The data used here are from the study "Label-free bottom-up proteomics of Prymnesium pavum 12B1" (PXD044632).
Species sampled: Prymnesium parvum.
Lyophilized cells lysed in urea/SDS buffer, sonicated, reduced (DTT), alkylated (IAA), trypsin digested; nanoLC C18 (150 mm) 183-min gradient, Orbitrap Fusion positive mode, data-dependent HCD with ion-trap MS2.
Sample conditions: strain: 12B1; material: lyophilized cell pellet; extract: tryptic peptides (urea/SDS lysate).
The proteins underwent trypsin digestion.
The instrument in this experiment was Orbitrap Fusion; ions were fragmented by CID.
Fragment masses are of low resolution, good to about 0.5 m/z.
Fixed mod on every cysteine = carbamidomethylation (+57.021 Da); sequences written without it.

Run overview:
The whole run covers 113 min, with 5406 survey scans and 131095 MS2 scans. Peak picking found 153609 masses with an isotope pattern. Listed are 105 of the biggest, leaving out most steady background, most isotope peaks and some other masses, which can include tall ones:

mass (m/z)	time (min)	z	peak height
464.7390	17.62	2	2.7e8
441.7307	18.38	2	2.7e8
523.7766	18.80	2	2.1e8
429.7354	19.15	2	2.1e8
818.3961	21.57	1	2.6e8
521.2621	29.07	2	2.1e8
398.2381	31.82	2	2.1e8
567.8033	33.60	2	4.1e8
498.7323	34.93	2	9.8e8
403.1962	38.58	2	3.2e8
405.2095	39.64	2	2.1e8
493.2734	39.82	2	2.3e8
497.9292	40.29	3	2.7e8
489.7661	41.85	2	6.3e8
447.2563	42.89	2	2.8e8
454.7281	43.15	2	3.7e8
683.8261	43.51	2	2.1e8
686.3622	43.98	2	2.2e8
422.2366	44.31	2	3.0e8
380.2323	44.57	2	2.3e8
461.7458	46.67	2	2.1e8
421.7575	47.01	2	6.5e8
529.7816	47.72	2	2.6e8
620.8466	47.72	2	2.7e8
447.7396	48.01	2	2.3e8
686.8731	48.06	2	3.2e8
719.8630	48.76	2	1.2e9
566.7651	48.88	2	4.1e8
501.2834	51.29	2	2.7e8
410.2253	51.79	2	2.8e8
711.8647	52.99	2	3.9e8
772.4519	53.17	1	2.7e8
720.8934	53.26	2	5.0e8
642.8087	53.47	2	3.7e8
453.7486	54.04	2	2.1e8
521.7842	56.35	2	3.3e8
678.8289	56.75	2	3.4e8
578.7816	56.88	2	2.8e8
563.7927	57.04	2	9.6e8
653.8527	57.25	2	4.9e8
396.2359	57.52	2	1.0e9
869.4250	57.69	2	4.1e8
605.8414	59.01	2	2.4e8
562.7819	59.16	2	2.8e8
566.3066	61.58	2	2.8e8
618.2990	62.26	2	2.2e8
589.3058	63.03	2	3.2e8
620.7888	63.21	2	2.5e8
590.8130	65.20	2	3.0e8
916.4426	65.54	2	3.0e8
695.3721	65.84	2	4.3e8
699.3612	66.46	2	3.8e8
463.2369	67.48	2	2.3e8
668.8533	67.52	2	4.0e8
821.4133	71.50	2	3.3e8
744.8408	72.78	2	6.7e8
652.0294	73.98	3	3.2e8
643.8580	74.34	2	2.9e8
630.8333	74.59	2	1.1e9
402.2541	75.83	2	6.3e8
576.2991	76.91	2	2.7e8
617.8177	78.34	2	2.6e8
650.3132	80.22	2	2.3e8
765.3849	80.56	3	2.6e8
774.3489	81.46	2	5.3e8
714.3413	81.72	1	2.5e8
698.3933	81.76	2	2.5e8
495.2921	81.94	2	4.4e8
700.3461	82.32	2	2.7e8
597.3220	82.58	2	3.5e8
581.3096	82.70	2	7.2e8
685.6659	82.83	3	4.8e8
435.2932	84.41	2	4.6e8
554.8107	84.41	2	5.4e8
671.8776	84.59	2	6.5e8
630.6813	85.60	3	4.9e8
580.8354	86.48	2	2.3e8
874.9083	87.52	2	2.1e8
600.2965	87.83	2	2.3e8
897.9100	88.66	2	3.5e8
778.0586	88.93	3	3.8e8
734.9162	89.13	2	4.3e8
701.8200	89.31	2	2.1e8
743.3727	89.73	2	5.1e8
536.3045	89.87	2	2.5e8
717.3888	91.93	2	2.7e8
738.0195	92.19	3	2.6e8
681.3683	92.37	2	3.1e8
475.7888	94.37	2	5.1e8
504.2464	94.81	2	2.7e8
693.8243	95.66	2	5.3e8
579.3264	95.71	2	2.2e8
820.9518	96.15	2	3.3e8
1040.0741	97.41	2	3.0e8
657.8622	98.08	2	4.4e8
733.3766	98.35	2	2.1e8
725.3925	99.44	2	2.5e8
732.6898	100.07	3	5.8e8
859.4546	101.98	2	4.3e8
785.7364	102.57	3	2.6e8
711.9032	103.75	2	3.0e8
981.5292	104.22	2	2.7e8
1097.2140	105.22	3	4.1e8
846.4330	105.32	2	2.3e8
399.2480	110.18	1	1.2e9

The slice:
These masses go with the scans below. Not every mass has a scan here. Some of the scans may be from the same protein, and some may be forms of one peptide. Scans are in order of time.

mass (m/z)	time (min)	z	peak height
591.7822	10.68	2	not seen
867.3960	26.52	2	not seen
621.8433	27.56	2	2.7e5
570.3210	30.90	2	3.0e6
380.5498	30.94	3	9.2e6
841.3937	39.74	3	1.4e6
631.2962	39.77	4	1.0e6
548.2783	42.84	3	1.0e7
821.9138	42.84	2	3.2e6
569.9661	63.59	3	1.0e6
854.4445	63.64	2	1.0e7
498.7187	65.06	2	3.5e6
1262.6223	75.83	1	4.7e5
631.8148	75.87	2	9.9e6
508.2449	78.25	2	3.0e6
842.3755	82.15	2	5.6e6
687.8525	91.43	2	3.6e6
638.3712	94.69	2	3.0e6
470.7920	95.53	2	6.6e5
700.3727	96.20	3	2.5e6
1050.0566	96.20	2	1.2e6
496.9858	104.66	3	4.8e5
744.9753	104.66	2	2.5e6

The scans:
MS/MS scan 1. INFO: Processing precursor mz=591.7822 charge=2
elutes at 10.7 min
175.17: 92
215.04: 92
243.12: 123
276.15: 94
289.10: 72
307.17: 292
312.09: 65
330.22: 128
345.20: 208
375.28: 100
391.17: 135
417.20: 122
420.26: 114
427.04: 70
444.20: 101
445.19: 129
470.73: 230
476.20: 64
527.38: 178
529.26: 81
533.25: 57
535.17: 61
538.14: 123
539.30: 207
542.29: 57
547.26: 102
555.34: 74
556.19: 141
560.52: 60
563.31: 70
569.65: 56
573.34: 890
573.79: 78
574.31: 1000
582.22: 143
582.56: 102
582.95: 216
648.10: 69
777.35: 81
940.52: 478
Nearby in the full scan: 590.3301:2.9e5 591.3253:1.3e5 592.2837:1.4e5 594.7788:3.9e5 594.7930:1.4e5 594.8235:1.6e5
Peaks accounted for:
a2: 215.04
b2: 243.12
y8 2+: 470.73
y5: 533.25
b4: 535.17
precursor-H2O 2+: 582.95
y7: 777.35
y8: 940.52
Putative peptide: IEYEDSNGKK
P(correct): 0.90
Protein: proline--tRNA ligase (AB1Y20_000648, A0AB34K5F4)

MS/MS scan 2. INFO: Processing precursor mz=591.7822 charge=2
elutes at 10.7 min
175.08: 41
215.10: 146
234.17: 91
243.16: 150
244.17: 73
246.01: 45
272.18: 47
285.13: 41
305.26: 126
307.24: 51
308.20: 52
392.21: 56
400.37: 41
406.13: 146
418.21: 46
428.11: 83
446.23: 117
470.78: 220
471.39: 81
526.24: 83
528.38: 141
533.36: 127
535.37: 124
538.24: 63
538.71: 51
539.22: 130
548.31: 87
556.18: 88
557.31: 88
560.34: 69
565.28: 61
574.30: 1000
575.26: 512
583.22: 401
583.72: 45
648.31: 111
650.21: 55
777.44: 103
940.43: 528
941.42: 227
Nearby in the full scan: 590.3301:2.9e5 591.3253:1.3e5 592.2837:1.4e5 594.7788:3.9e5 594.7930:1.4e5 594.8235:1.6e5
The same precursor as scan 1 and at about the same time. Recurring here: that scan's b2, y5, y7, y8 and y8 2+.
Peaks accounted for:
a2: 215.10
b2: 243.16
b3: 406.13
y4: 446.23
y8 2+: 470.78
y9-H2O 2+: 526.24
y5: 533.36
b4 or y9 2+: 535.37
precursor-H2O 2+: 583.22
y6: 648.31
b5: 650.21
y7: 777.44
y8: 940.43
y8 iso1: 941.42
Putative peptide: IEYEDSNGKK
P(correct): 0.99
Protein: proline--tRNA ligase (AB1Y20_000648, A0AB34K5F4)

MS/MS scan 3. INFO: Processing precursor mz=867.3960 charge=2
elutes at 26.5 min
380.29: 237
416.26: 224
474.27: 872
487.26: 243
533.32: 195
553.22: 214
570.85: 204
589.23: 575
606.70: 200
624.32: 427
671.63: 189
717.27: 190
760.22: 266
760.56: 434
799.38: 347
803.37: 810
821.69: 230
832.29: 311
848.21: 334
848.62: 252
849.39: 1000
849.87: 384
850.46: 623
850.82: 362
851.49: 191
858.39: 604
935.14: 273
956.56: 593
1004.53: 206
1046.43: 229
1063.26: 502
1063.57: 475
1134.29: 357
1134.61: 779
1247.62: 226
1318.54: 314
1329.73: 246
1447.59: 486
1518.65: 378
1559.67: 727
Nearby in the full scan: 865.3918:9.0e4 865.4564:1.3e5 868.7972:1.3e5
Peaks accounted for:
b4: 416.26
b5: 487.26
y11 2+: 624.32
b7: 671.63
y14 2+: 760.22
b8: 799.38
y7: 848.21
precursor-H2O 2+: 858.39
y8: 935.14
y9-NH3: 1046.43
y9: 1063.26
y10: 1134.61
y11: 1247.62
y12: 1318.54
b13: 1329.73
y13: 1447.59
y14: 1518.65
b15: 1559.67
Putative peptide: SKAEALAQSGEQEDDR
P(correct): 0.99
Protein: proline--tRNA ligase (AB1Y20_000648, A0AB34K5F4)

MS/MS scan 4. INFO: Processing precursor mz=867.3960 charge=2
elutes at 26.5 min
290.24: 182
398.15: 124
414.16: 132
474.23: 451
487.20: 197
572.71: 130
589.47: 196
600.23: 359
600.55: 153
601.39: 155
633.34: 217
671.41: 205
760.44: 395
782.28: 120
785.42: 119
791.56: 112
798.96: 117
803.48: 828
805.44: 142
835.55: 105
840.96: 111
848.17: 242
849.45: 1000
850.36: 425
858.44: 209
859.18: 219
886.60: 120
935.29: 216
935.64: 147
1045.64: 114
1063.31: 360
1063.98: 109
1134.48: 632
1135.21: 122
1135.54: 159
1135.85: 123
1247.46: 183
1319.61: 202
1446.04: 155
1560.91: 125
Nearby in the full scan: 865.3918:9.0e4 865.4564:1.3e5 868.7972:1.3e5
Same precursor as scan 3 and at about the same time. The peaks in common include that scan's b5, b7, y7, y8, y9, y10 and y11.
Peaks accounted for:
y2: 290.24
b4-H2O: 398.15
b5: 487.20
b6: 600.23
b7: 671.41
b8-NH3: 782.28
y7: 848.17
precursor-H2O 2+: 858.44
precursor-NH3 2+: 859.18
b9: 886.60
y8: 935.29
y9: 1063.31
y10: 1134.48
y11: 1247.46
Putative peptide: SKAEALAQSGEQEDDR
P(correct): 0.99
Protein: proline--tRNA ligase (AB1Y20_000648, A0AB34K5F4)

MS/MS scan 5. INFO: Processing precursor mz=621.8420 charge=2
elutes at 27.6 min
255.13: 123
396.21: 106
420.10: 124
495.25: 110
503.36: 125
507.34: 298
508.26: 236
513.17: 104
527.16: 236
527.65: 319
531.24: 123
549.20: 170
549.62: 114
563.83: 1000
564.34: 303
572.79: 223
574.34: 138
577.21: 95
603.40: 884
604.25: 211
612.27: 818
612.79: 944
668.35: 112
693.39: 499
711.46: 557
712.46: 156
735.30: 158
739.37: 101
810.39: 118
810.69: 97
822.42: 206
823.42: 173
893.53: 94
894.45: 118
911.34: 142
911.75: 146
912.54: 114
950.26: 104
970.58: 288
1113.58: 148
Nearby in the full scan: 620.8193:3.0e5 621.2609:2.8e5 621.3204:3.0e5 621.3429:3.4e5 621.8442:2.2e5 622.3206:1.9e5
Peaks accounted for:
y5: 503.36
b6-H2O: 513.17
b6: 531.24
y11 2+: 549.62
y6: 574.34
precursor-H2O 2+: 612.79
b7: 668.35
y7: 711.46
y7 iso1: 712.46
b8: 739.37
y8: 810.39
b9-H2O: 822.42
y9-H2O: 893.53
y9-NH3: 894.45
y9: 911.75
Putative peptide: GSSVTVHATGVVK isolated at M+1
P(correct): 0.99
Protein: peptidylprolyl isomerase (AB1Y20_010399, A0AB34IRU9)

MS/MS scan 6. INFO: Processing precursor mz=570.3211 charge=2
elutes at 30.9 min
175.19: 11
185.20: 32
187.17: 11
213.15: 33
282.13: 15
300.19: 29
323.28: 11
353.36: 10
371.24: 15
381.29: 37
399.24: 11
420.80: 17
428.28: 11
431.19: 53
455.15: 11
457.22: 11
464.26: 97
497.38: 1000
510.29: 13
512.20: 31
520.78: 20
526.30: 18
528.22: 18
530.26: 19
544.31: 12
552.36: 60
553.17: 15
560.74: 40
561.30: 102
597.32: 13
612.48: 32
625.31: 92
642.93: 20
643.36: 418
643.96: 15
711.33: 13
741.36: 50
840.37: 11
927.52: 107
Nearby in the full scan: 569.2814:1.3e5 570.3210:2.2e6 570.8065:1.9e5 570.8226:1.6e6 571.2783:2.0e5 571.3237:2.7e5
Peaks accounted for:
a2: 185.20
b2: 213.15
b3: 300.19
b4-H2O: 381.29
y8 2+: 464.26
y4: 497.38
y9 2+: 520.78
precursor-H2O 2+: 561.30
y5: 612.48
b6-H2O: 625.31
b6: 643.36
y6: 741.36
y8: 927.52
Putative peptide: VLSVEDPPKR
P(correct): 0.99
Protein: Electron transfer flavoprotein subunit beta (AB1Y20_001528, A0AB34K805)

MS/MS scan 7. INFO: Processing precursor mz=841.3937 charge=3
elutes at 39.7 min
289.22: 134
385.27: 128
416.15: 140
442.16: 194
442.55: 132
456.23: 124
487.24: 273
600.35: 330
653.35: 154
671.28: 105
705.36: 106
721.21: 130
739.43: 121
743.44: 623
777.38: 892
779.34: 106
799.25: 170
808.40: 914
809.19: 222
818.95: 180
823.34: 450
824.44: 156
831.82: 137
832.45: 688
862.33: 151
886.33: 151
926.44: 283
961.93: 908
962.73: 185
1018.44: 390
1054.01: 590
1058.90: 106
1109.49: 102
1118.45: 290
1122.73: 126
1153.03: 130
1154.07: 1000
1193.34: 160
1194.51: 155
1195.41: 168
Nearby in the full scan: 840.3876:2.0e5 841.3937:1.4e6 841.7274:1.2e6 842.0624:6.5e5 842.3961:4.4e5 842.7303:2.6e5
Relative to scan 3, the neutral mass is about 788.38 Da heavier. Recurring here: scan 3's b4, b5, b7 and b8. Moved by the same mass, divided by the ion's charge: scan 3's y11 2+ to 1018.44 (y19 2+ here), y14 2+ to 1154.07 (y22 2+ here).
Peaks accounted for:
y3: 289.22
b4: 416.15
b5: 487.24
b6: 600.35
b7: 671.28
b8: 799.25
y15 2+: 818.95
y16 2+: 862.33
b9: 886.33
y17 2+ or b10-NH3: 926.44
y18 2+: 961.93
y19 2+: 1018.44
y20 2+: 1054.01
b20-H2O 2+: 1058.90
y21 2+: 1118.45
b22 2+: 1153.03
y22 2+: 1154.07
y11: 1193.34
Putative peptide: SKAEALAQSGEQEDDRCATSVAAK
P(correct): 0.90
Protein: proline--tRNA ligase (AB1Y20_000648, A0AB34K5F4)

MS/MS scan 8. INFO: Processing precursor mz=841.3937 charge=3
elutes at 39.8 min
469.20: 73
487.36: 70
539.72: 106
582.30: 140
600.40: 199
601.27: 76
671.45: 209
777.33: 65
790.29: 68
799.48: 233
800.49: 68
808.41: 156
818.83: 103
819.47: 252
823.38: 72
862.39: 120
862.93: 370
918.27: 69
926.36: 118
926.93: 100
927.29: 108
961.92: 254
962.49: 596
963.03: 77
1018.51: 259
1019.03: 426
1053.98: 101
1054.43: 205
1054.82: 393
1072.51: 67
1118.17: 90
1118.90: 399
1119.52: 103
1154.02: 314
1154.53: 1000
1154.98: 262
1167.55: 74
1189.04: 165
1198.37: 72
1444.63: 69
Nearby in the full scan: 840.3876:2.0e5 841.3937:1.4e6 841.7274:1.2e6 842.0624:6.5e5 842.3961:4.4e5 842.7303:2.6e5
The same precursor as scan 7 and at about the same time. The peaks in common include scan 7's b8, y15 2+, y16 2+, y18 2+, y19 2+, y20 2+, y21 2+ and y22 2+.
Peaks accounted for:
b5-H2O: 469.20
b5: 487.36
y10 2+: 539.72
b6-H2O: 582.30
b6: 600.40
b6 iso1: 601.27
b7: 671.45
b8: 799.48
b8 iso1: 800.49
y15 2+: 818.83
y16 2+: 862.39
y17 2+ or b10-NH3: 926.36
y18 2+: 961.92
y19 2+: 1018.51
y20 2+: 1053.98
b11: 1072.51
y21 2+: 1118.90
y22 2+: 1154.53
b14: 1444.63
Putative peptide: SKAEALAQSGEQEDDRCATSVAAK
P(correct): 0.99
Protein: proline--tRNA ligase (AB1Y20_000648, A0AB34K5F4)

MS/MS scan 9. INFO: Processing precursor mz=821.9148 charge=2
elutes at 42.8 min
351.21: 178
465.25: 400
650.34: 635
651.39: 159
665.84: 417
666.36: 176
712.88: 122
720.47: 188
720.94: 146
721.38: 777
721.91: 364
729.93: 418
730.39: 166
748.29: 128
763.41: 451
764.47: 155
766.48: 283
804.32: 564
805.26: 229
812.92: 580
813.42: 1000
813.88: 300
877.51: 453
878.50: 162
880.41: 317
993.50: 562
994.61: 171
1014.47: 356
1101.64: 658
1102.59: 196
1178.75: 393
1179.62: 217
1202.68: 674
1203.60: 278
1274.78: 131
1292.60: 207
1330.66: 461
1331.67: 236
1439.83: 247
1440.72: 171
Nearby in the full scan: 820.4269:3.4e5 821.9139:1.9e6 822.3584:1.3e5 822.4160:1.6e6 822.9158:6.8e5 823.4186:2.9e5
Peaks accounted for:
y3: 351.21
y4: 465.25
y6: 650.34
y6 iso1: 651.39
y13 2+: 665.84
b14 2+: 720.47
y14 2+: 729.93
b8-H2O: 748.29
y7: 763.41
y7 iso1: 764.47
b8: 766.48
precursor-H2O 2+: 812.92
y8: 877.51
y8 iso1: 878.50
b9: 880.41
b10: 993.50
b10 iso1: 994.61
y9: 1014.47
y10: 1101.64
y10 iso1: 1102.59
b12: 1178.75
b12 iso1: 1179.62
y11: 1202.68
y11 iso1: 1203.60
b13-H2O: 1274.78
b13: 1292.60
y13: 1330.66
y13 iso1: 1331.67
b14: 1439.83
Putative peptide: AIQGATSHNLGQNFGK
P(correct): 0.99
Protein: proline--tRNA ligase (AB1Y20_000648, A0AB34K5F4)

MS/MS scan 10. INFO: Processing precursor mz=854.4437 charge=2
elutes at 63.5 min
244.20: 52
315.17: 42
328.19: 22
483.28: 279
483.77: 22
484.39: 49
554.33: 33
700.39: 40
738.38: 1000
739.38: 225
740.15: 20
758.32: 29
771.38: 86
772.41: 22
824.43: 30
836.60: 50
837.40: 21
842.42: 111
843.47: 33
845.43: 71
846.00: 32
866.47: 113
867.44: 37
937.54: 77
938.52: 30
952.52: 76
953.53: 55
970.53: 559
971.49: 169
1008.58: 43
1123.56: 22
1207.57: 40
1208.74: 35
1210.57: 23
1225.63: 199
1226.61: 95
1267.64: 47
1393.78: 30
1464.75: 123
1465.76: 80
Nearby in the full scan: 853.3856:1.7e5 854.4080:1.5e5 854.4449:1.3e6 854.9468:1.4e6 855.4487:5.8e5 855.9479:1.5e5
Peaks accounted for:
y2: 244.20
y3: 315.17
b3: 328.19
y5: 483.28
y6: 554.33
b7: 700.39
y8: 738.38
y8 iso1: 739.38
b8: 771.38
b8 iso1: 772.41
b9-H2O: 824.43
b9: 842.42
b9 iso1: 843.47
precursor-H2O 2+: 845.43
y9: 866.47
y9 iso1: 867.44
y10: 937.54
y10 iso1: 938.52
b10-H2O: 952.52
b10: 970.53
b10 iso1: 971.49
y11: 1008.58
y12: 1123.56
b13-H2O: 1207.57
y13: 1210.57
b13: 1225.63
b13 iso1: 1226.61
y14: 1267.64
b15: 1393.78
b16: 1464.75
b16 iso1: 1465.76
Putative peptide: VIDLGSDAAQPSAPAAPK
P(correct): 0.99
Protein: proline--tRNA ligase (AB1Y20_000648, A0AB34K5F4)

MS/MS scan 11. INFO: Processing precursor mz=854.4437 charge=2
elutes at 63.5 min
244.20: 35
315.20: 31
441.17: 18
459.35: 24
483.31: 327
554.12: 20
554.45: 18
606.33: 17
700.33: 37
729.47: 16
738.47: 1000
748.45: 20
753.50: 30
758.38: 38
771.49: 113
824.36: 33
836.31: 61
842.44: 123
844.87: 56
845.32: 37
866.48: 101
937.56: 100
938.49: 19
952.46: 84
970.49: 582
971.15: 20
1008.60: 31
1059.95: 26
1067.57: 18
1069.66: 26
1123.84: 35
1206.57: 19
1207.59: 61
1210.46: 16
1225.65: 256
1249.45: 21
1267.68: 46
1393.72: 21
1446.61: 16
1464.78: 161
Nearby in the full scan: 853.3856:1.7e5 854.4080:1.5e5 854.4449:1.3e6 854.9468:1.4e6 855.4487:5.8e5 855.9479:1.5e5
The same precursor as scan 10 and at about the same time. Shared peaks include that scan's y3, y5, y6, y8, y9, y10, y11 and y14.
Peaks accounted for:
y2: 244.20
y3: 315.20
y5: 483.31
y6: 554.45
b7: 700.33
y8: 738.47
b8-H2O: 753.50
b8: 771.49
b9-H2O: 824.36
b9: 842.44
y9: 866.48
y10: 937.56
y10 iso1: 938.49
b10-H2O: 952.46
b10: 970.49
y11: 1008.60
b11: 1067.57
b13-H2O: 1207.59
b13: 1225.65
y14: 1267.68
b15: 1393.72
b16: 1464.78
Putative peptide: VIDLGSDAAQPSAPAAPK
P(correct): 0.99
Protein: proline--tRNA ligase (AB1Y20_000648, A0AB34K5F4)

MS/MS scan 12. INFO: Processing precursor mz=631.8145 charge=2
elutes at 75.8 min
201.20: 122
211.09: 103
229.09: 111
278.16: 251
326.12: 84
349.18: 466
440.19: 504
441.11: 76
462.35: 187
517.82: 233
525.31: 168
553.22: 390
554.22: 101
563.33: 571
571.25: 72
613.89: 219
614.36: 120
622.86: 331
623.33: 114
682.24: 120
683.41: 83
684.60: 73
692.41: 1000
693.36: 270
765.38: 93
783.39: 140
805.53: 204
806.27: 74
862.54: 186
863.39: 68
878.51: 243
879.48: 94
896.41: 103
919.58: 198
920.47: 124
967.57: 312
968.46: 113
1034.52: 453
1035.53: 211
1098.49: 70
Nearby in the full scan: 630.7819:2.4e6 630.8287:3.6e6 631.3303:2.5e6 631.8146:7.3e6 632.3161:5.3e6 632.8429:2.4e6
Peaks accounted for:
a2: 201.20
b2-H2O: 211.09
b2: 229.09
y2: 278.16
b3-H2O: 326.12
y3: 349.18
b5-H2O: 440.19
b5-H2O iso1: 441.11
y4: 462.35
y10 2+: 517.82
b6-H2O: 553.22
b6-H2O iso1: 554.22
y5: 563.33
b6: 571.25
precursor-H2O 2+: 622.86
y6: 692.41
y6 iso1: 693.36
b8-H2O: 783.39
y7: 805.53
y8: 862.54
y8 iso1: 863.39
b9-H2O: 896.41
y9: 919.58
y9 iso1: 920.47
b10-H2O: 967.57
b10-H2O iso1: 968.46
y10: 1034.52
y10 iso1: 1035.53
b11-H2O: 1098.49
Putative peptide: EVDGGLETLAMK
P(correct): 0.99
Protein: Electron transfer flavoprotein subunit beta (AB1Y20_001528, A0AB34K805)

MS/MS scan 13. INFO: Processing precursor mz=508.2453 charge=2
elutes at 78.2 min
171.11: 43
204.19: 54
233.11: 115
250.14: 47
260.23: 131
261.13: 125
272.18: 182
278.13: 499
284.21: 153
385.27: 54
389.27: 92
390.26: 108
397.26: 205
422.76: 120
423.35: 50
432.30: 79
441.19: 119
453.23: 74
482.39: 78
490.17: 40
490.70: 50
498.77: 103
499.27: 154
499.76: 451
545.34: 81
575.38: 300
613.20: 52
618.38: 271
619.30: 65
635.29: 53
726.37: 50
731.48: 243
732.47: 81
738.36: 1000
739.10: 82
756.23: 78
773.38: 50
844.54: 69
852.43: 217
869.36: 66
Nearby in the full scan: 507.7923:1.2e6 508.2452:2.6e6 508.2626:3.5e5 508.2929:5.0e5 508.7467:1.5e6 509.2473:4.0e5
Peaks accounted for:
a2: 250.14
y2: 260.23
b2: 278.13
y3: 389.27
b3: 441.19
precursor-H2O 2+: 499.27
y4: 575.38
y5: 738.36
b5: 756.23
y6: 852.43
b6: 869.36
Putative peptide: YNYWELK
P(correct): 0.99
Protein: proline--tRNA ligase (AB1Y20_000648, A0AB34K5F4)

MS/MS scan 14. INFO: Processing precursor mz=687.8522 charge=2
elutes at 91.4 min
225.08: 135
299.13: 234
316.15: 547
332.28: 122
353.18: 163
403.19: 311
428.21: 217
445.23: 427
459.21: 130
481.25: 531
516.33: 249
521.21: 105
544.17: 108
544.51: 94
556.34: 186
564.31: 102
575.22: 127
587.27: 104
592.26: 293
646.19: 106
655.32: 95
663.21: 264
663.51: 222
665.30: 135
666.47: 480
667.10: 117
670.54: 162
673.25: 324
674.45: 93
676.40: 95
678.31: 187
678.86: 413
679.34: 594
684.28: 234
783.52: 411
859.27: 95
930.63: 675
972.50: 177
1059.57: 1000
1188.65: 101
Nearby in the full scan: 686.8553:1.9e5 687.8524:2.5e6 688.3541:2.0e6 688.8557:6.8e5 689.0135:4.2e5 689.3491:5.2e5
Peaks accounted for:
b2-NH3: 299.13
b2: 316.15
y3: 332.28
y4: 403.19
b3-NH3: 428.21
b3: 445.23
y5: 516.33
a4: 564.31
b4-NH3: 575.22
y6: 587.27
b4: 592.26
b5-H2O: 673.25
b5-H2O iso1: 674.45
precursor-H2O 2+: 679.34
y7: 684.28
y8: 783.52
y9: 930.63
b8: 972.50
y10: 1059.57
y11: 1188.65
Putative peptide: WEEFVPALAQGK
P(correct): 0.99
Protein: proline--tRNA ligase (AB1Y20_000648, A0AB34K5F4)

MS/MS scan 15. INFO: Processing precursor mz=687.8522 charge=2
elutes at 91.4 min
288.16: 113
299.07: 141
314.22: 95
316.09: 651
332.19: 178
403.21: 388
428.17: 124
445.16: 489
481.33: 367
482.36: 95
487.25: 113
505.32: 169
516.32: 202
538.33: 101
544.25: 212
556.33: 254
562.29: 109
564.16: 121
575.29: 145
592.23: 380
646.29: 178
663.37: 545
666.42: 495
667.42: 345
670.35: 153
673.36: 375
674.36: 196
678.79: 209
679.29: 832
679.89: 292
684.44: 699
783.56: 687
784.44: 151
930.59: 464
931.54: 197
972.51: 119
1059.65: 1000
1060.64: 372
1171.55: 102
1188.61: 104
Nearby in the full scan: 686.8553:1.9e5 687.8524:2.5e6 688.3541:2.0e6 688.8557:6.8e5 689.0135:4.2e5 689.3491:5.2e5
The same precursor as scan 14 and at about the same time. Shared peaks include that scan's y3, y4, y5, y7, y8, y9, y10 and y11.
Peaks accounted for:
a2: 288.16
b2-NH3: 299.07
y3-H2O: 314.22
b2: 316.09
y3: 332.19
y4: 403.21
b3-NH3: 428.17
b3: 445.16
y5: 516.32
a4: 564.16
b4: 592.23
a5: 663.37
b5-H2O: 673.36
b5-H2O iso1: 674.36
precursor-H2O 2+: 679.29
y7: 684.44
y8: 783.56
y8 iso1: 784.44
y9: 930.59
y9 iso1: 931.54
b8: 972.51
y10: 1059.65
y10 iso1: 1060.64
b10: 1171.55
y11: 1188.61
Putative peptide: WEEFVPALAQGK
P(correct): 0.99
Protein: proline--tRNA ligase (AB1Y20_000648, A0AB34K5F4)

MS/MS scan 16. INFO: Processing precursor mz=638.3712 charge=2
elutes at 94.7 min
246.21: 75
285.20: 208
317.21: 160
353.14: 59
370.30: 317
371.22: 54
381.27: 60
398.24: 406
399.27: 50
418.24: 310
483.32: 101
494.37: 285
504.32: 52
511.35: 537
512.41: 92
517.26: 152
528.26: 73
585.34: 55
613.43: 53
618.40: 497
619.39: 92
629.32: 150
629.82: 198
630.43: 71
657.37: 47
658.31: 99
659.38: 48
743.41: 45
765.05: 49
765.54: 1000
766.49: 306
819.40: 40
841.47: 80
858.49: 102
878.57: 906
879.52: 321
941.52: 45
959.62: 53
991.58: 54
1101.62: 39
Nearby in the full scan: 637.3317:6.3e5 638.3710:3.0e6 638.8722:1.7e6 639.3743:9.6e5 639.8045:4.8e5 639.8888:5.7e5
Peaks accounted for:
y2: 246.21
b3: 285.20
y3: 317.21
a4: 370.30
b4-NH3: 381.27
b4: 398.24
b4 iso1: 399.27
y4: 418.24
a5: 483.32
b5-NH3: 494.37
b5: 511.35
b5 iso1: 512.41
y5: 517.26
y6: 618.40
y6 iso1: 619.39
precursor-H2O 2+: 629.32
b6: 658.31
b6 iso1: 659.38
y7: 765.54
y7 iso1: 766.49
b8-NH3: 841.47
b8: 858.49
y8: 878.57
y8 iso1: 879.52
b9-H2O: 941.52
b9: 959.62
y9: 991.58
b11: 1101.62
Putative peptide: LGNILFTVTAAR
P(correct): 0.99
Protein: proline--tRNA ligase (AB1Y20_000648, A0AB34K5F4)

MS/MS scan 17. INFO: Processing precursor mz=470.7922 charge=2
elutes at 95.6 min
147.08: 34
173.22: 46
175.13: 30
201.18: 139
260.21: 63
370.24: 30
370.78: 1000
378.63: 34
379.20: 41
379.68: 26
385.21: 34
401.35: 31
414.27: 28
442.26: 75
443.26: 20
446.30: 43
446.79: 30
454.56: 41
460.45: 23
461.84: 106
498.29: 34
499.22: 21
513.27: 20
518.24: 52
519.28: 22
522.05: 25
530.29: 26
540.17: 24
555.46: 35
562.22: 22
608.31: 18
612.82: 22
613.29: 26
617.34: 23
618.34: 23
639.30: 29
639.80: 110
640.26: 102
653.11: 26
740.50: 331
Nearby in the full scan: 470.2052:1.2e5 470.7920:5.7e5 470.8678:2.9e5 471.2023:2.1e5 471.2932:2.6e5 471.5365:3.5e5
Peaks accounted for:
a2: 173.22
y1: 175.13
b2: 201.18
y6 2+: 370.78
y3: 401.35
precursor-H2O 2+: 461.84
y4-NH3: 513.27
y4: 530.29
y6: 740.50
Putative peptide: ISPLELLR
P(correct): 0.99
Protein: RXYLT1 C-terminal domain-containing protein (AB1Y20_002317, A0AB34JBC6)

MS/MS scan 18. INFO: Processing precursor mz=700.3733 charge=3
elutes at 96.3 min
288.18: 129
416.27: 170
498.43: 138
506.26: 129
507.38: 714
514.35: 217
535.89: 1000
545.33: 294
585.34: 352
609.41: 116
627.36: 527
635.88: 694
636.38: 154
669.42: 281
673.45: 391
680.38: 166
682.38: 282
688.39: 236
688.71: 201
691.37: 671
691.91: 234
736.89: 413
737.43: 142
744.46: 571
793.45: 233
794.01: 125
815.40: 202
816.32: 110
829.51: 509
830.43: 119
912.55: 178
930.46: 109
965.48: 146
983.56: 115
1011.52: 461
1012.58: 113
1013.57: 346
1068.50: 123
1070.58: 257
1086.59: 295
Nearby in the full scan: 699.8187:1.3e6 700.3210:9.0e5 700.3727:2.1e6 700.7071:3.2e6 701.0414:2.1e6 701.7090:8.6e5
Peaks accounted for:
y2: 288.18
y3: 416.27
b10-H2O 2+: 506.26
y9 2+: 507.38
b5: 514.35
y10 2+: 535.89
y4: 545.33
y11 2+: 585.34
b6-H2O: 609.41
b6: 627.36
y12 2+: 635.88
b14-H2O 2+: 669.42
y5: 673.45
b7-H2O: 680.38
y14 2+: 736.89
y6: 744.46
y15 2+: 793.45
y7: 815.40
y7 iso1: 816.32
b8: 829.51
b8 iso1: 830.43
b9-H2O: 912.55
b9: 930.46
y18 2+: 965.48
y9: 1013.57
y10: 1070.58
b11: 1086.59
Putative peptide: VATEIIAMTVGPTAAQEQLR
P(correct): 0.99
Protein: Electron transfer flavoprotein subunit beta (AB1Y20_001528, A0AB34K805)

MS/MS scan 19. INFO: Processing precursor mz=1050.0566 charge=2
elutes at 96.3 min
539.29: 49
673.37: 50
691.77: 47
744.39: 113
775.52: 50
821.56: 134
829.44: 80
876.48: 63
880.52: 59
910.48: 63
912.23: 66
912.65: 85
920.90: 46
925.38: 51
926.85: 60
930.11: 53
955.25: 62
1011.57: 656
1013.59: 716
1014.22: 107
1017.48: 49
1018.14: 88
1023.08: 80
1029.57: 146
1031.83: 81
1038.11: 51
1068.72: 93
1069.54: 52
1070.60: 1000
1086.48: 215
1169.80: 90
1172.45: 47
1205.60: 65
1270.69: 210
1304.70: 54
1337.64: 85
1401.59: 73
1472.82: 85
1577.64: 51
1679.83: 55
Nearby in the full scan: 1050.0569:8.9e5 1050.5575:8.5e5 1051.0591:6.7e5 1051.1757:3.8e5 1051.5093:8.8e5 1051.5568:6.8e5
The same neutral mass as scan 18, at another charge and at about the same time. The peaks in common include scan 18's b8, b11, y5, y6, y9 and y10.
Peaks accounted for:
y5: 673.37
y6: 744.39
b8: 829.44
b10-H2O: 1011.57
y9: 1013.59
b10: 1029.57
b11-H2O: 1068.72
b11-H2O iso1: 1069.54
y10: 1070.60
b11: 1086.48
y11: 1169.80
y12: 1270.69
b14-H2O: 1337.64
y13: 1401.59
y14: 1472.82
Putative peptide: VATEIIAMTVGPTAAQEQLR
P(correct): 0.90
Protein: Electron transfer flavoprotein subunit beta (AB1Y20_001528, A0AB34K805)

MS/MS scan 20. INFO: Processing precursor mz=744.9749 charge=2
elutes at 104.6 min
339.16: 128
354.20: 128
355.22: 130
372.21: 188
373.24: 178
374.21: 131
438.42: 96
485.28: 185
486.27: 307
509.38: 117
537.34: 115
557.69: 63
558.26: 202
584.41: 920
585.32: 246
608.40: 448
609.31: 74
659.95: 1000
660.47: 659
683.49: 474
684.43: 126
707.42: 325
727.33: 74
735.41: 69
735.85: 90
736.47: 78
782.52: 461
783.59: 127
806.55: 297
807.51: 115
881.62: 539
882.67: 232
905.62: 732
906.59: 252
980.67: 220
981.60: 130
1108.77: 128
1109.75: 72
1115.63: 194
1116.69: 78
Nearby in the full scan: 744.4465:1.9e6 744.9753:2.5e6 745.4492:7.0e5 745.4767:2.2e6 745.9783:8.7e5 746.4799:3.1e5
Peaks accounted for:
b5: 509.38
y5: 584.41
y5 iso1: 585.32
b6: 608.40
b6 iso1: 609.31
y12 2+: 659.95
y6: 683.49
y6 iso1: 684.43
b7: 707.42
precursor-H2O 2+: 735.85
y7: 782.52
y7 iso1: 783.59
b8: 806.55
b8 iso1: 807.51
y8: 881.62
y8 iso1: 882.67
b9: 905.62
b9 iso1: 906.59
y9: 980.67
y9 iso1: 981.60
y10: 1108.77
y10 iso1: 1109.75
b11: 1115.63
b11 iso1: 1116.69
Putative peptide: VAPLQVVVVPINLK
P(correct): 0.99
Protein: proline--tRNA ligase (AB1Y20_000648, A0AB34K5F4)

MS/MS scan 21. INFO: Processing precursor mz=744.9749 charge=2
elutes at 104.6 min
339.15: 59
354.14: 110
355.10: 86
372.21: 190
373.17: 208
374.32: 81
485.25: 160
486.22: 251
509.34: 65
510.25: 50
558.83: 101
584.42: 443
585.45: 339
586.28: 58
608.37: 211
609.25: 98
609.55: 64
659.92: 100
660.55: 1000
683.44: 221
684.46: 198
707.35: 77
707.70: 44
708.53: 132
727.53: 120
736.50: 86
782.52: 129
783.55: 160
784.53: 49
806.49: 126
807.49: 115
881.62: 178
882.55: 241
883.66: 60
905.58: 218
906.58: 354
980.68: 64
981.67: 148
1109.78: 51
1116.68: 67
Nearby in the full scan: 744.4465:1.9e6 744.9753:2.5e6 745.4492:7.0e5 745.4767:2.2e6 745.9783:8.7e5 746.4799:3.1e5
The same precursor as scan 20 and at about the same time. Recurring here: that scan's b8, b9, y5, y6, y7, y8, y9 and y12 2+.
Peaks accounted for:
b5: 509.34
y5: 584.42
b6: 608.37
b6 iso1: 609.25
y12 2+: 659.92
y6: 683.44
b7: 707.35
y7: 782.52
b8: 806.49
y8: 881.62
b9: 905.58
y9: 980.68
Putative peptide: VAPLQVVVVPINLK
P(correct): 0.99
Protein: proline--tRNA ligase (AB1Y20_000648, A0AB34K5F4)

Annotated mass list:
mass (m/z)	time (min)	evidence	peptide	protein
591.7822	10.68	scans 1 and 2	IEYEDSNGKK	proline--tRNA ligase (A0AB34K5F4)
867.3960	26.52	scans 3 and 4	SKAEALAQSGEQEDDR	proline--tRNA ligase (A0AB34K5F4)
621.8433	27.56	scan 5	GSSVTVHATGVVK isolated at M+1	peptidylprolyl isomerase (A0AB34IRU9)
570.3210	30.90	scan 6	VLSVEDPPKR	Electron transfer flavoprotein subunit beta (A0AB34K805)
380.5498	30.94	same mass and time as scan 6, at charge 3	VLSVEDPPKR	Electron transfer flavoprotein subunit beta (A0AB34K805)
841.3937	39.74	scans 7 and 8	SKAEALAQSGEQEDDRCATSVAAK	proline--tRNA ligase (A0AB34K5F4)
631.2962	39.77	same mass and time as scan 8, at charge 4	SKAEALAQSGEQEDDRCATSVAAK	proline--tRNA ligase (A0AB34K5F4)
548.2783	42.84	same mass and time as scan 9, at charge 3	AIQGATSHNLGQNFGK	proline--tRNA ligase (A0AB34K5F4)
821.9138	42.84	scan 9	AIQGATSHNLGQNFGK	proline--tRNA ligase (A0AB34K5F4)
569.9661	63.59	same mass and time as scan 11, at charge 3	VIDLGSDAAQPSAPAAPK	proline--tRNA ligase (A0AB34K5F4)
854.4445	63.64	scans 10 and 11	VIDLGSDAAQPSAPAAPK	proline--tRNA ligase (A0AB34K5F4)
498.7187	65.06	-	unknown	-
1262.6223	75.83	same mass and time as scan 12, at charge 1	EVDGGLETLAMK	Electron transfer flavoprotein subunit beta (A0AB34K805)
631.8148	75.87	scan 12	EVDGGLETLAMK	Electron transfer flavoprotein subunit beta (A0AB34K805)
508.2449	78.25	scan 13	YNYWELK	proline--tRNA ligase (A0AB34K5F4)
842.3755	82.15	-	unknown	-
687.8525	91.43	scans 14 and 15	WEEFVPALAQGK	proline--tRNA ligase (A0AB34K5F4)
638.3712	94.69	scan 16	LGNILFTVTAAR	proline--tRNA ligase (A0AB34K5F4)
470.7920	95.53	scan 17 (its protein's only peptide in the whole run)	ISPLELLR	RXYLT1 C-terminal domain-containing protein (A0AB34JBC6) (rests on one peptide)
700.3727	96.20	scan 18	VATEIIAMTVGPTAAQEQLR	Electron transfer flavoprotein subunit beta (A0AB34K805)
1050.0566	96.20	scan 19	VATEIIAMTVGPTAAQEQLR	Electron transfer flavoprotein subunit beta (A0AB34K805)
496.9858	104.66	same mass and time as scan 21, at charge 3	VAPLQVVVVPINLK	proline--tRNA ligase (A0AB34K5F4)
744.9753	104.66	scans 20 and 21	VAPLQVVVVPINLK	proline--tRNA ligase (A0AB34K5F4)

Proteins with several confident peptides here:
- Scans 1, 2, 3, 4, 7, 8, 9, 10, 11, 13, 14, 15, 16, 20 and 21: 9 peptides of proline--tRNA ligase (AB1Y20_000648, A0AB34K5F4). These scans cover residues 62-73, 171-188, 429-444, 448-457, 517-530, 569-575, 644-655 and 675-698 of its 731 residues.
- Scans 6, 12, 18 and 19: 3 peptides of Electron transfer flavoprotein subunit beta (AB1Y20_001528, A0AB34K805). These scans cover residues 72-91, 176-187 and 235-244 of its 268 residues.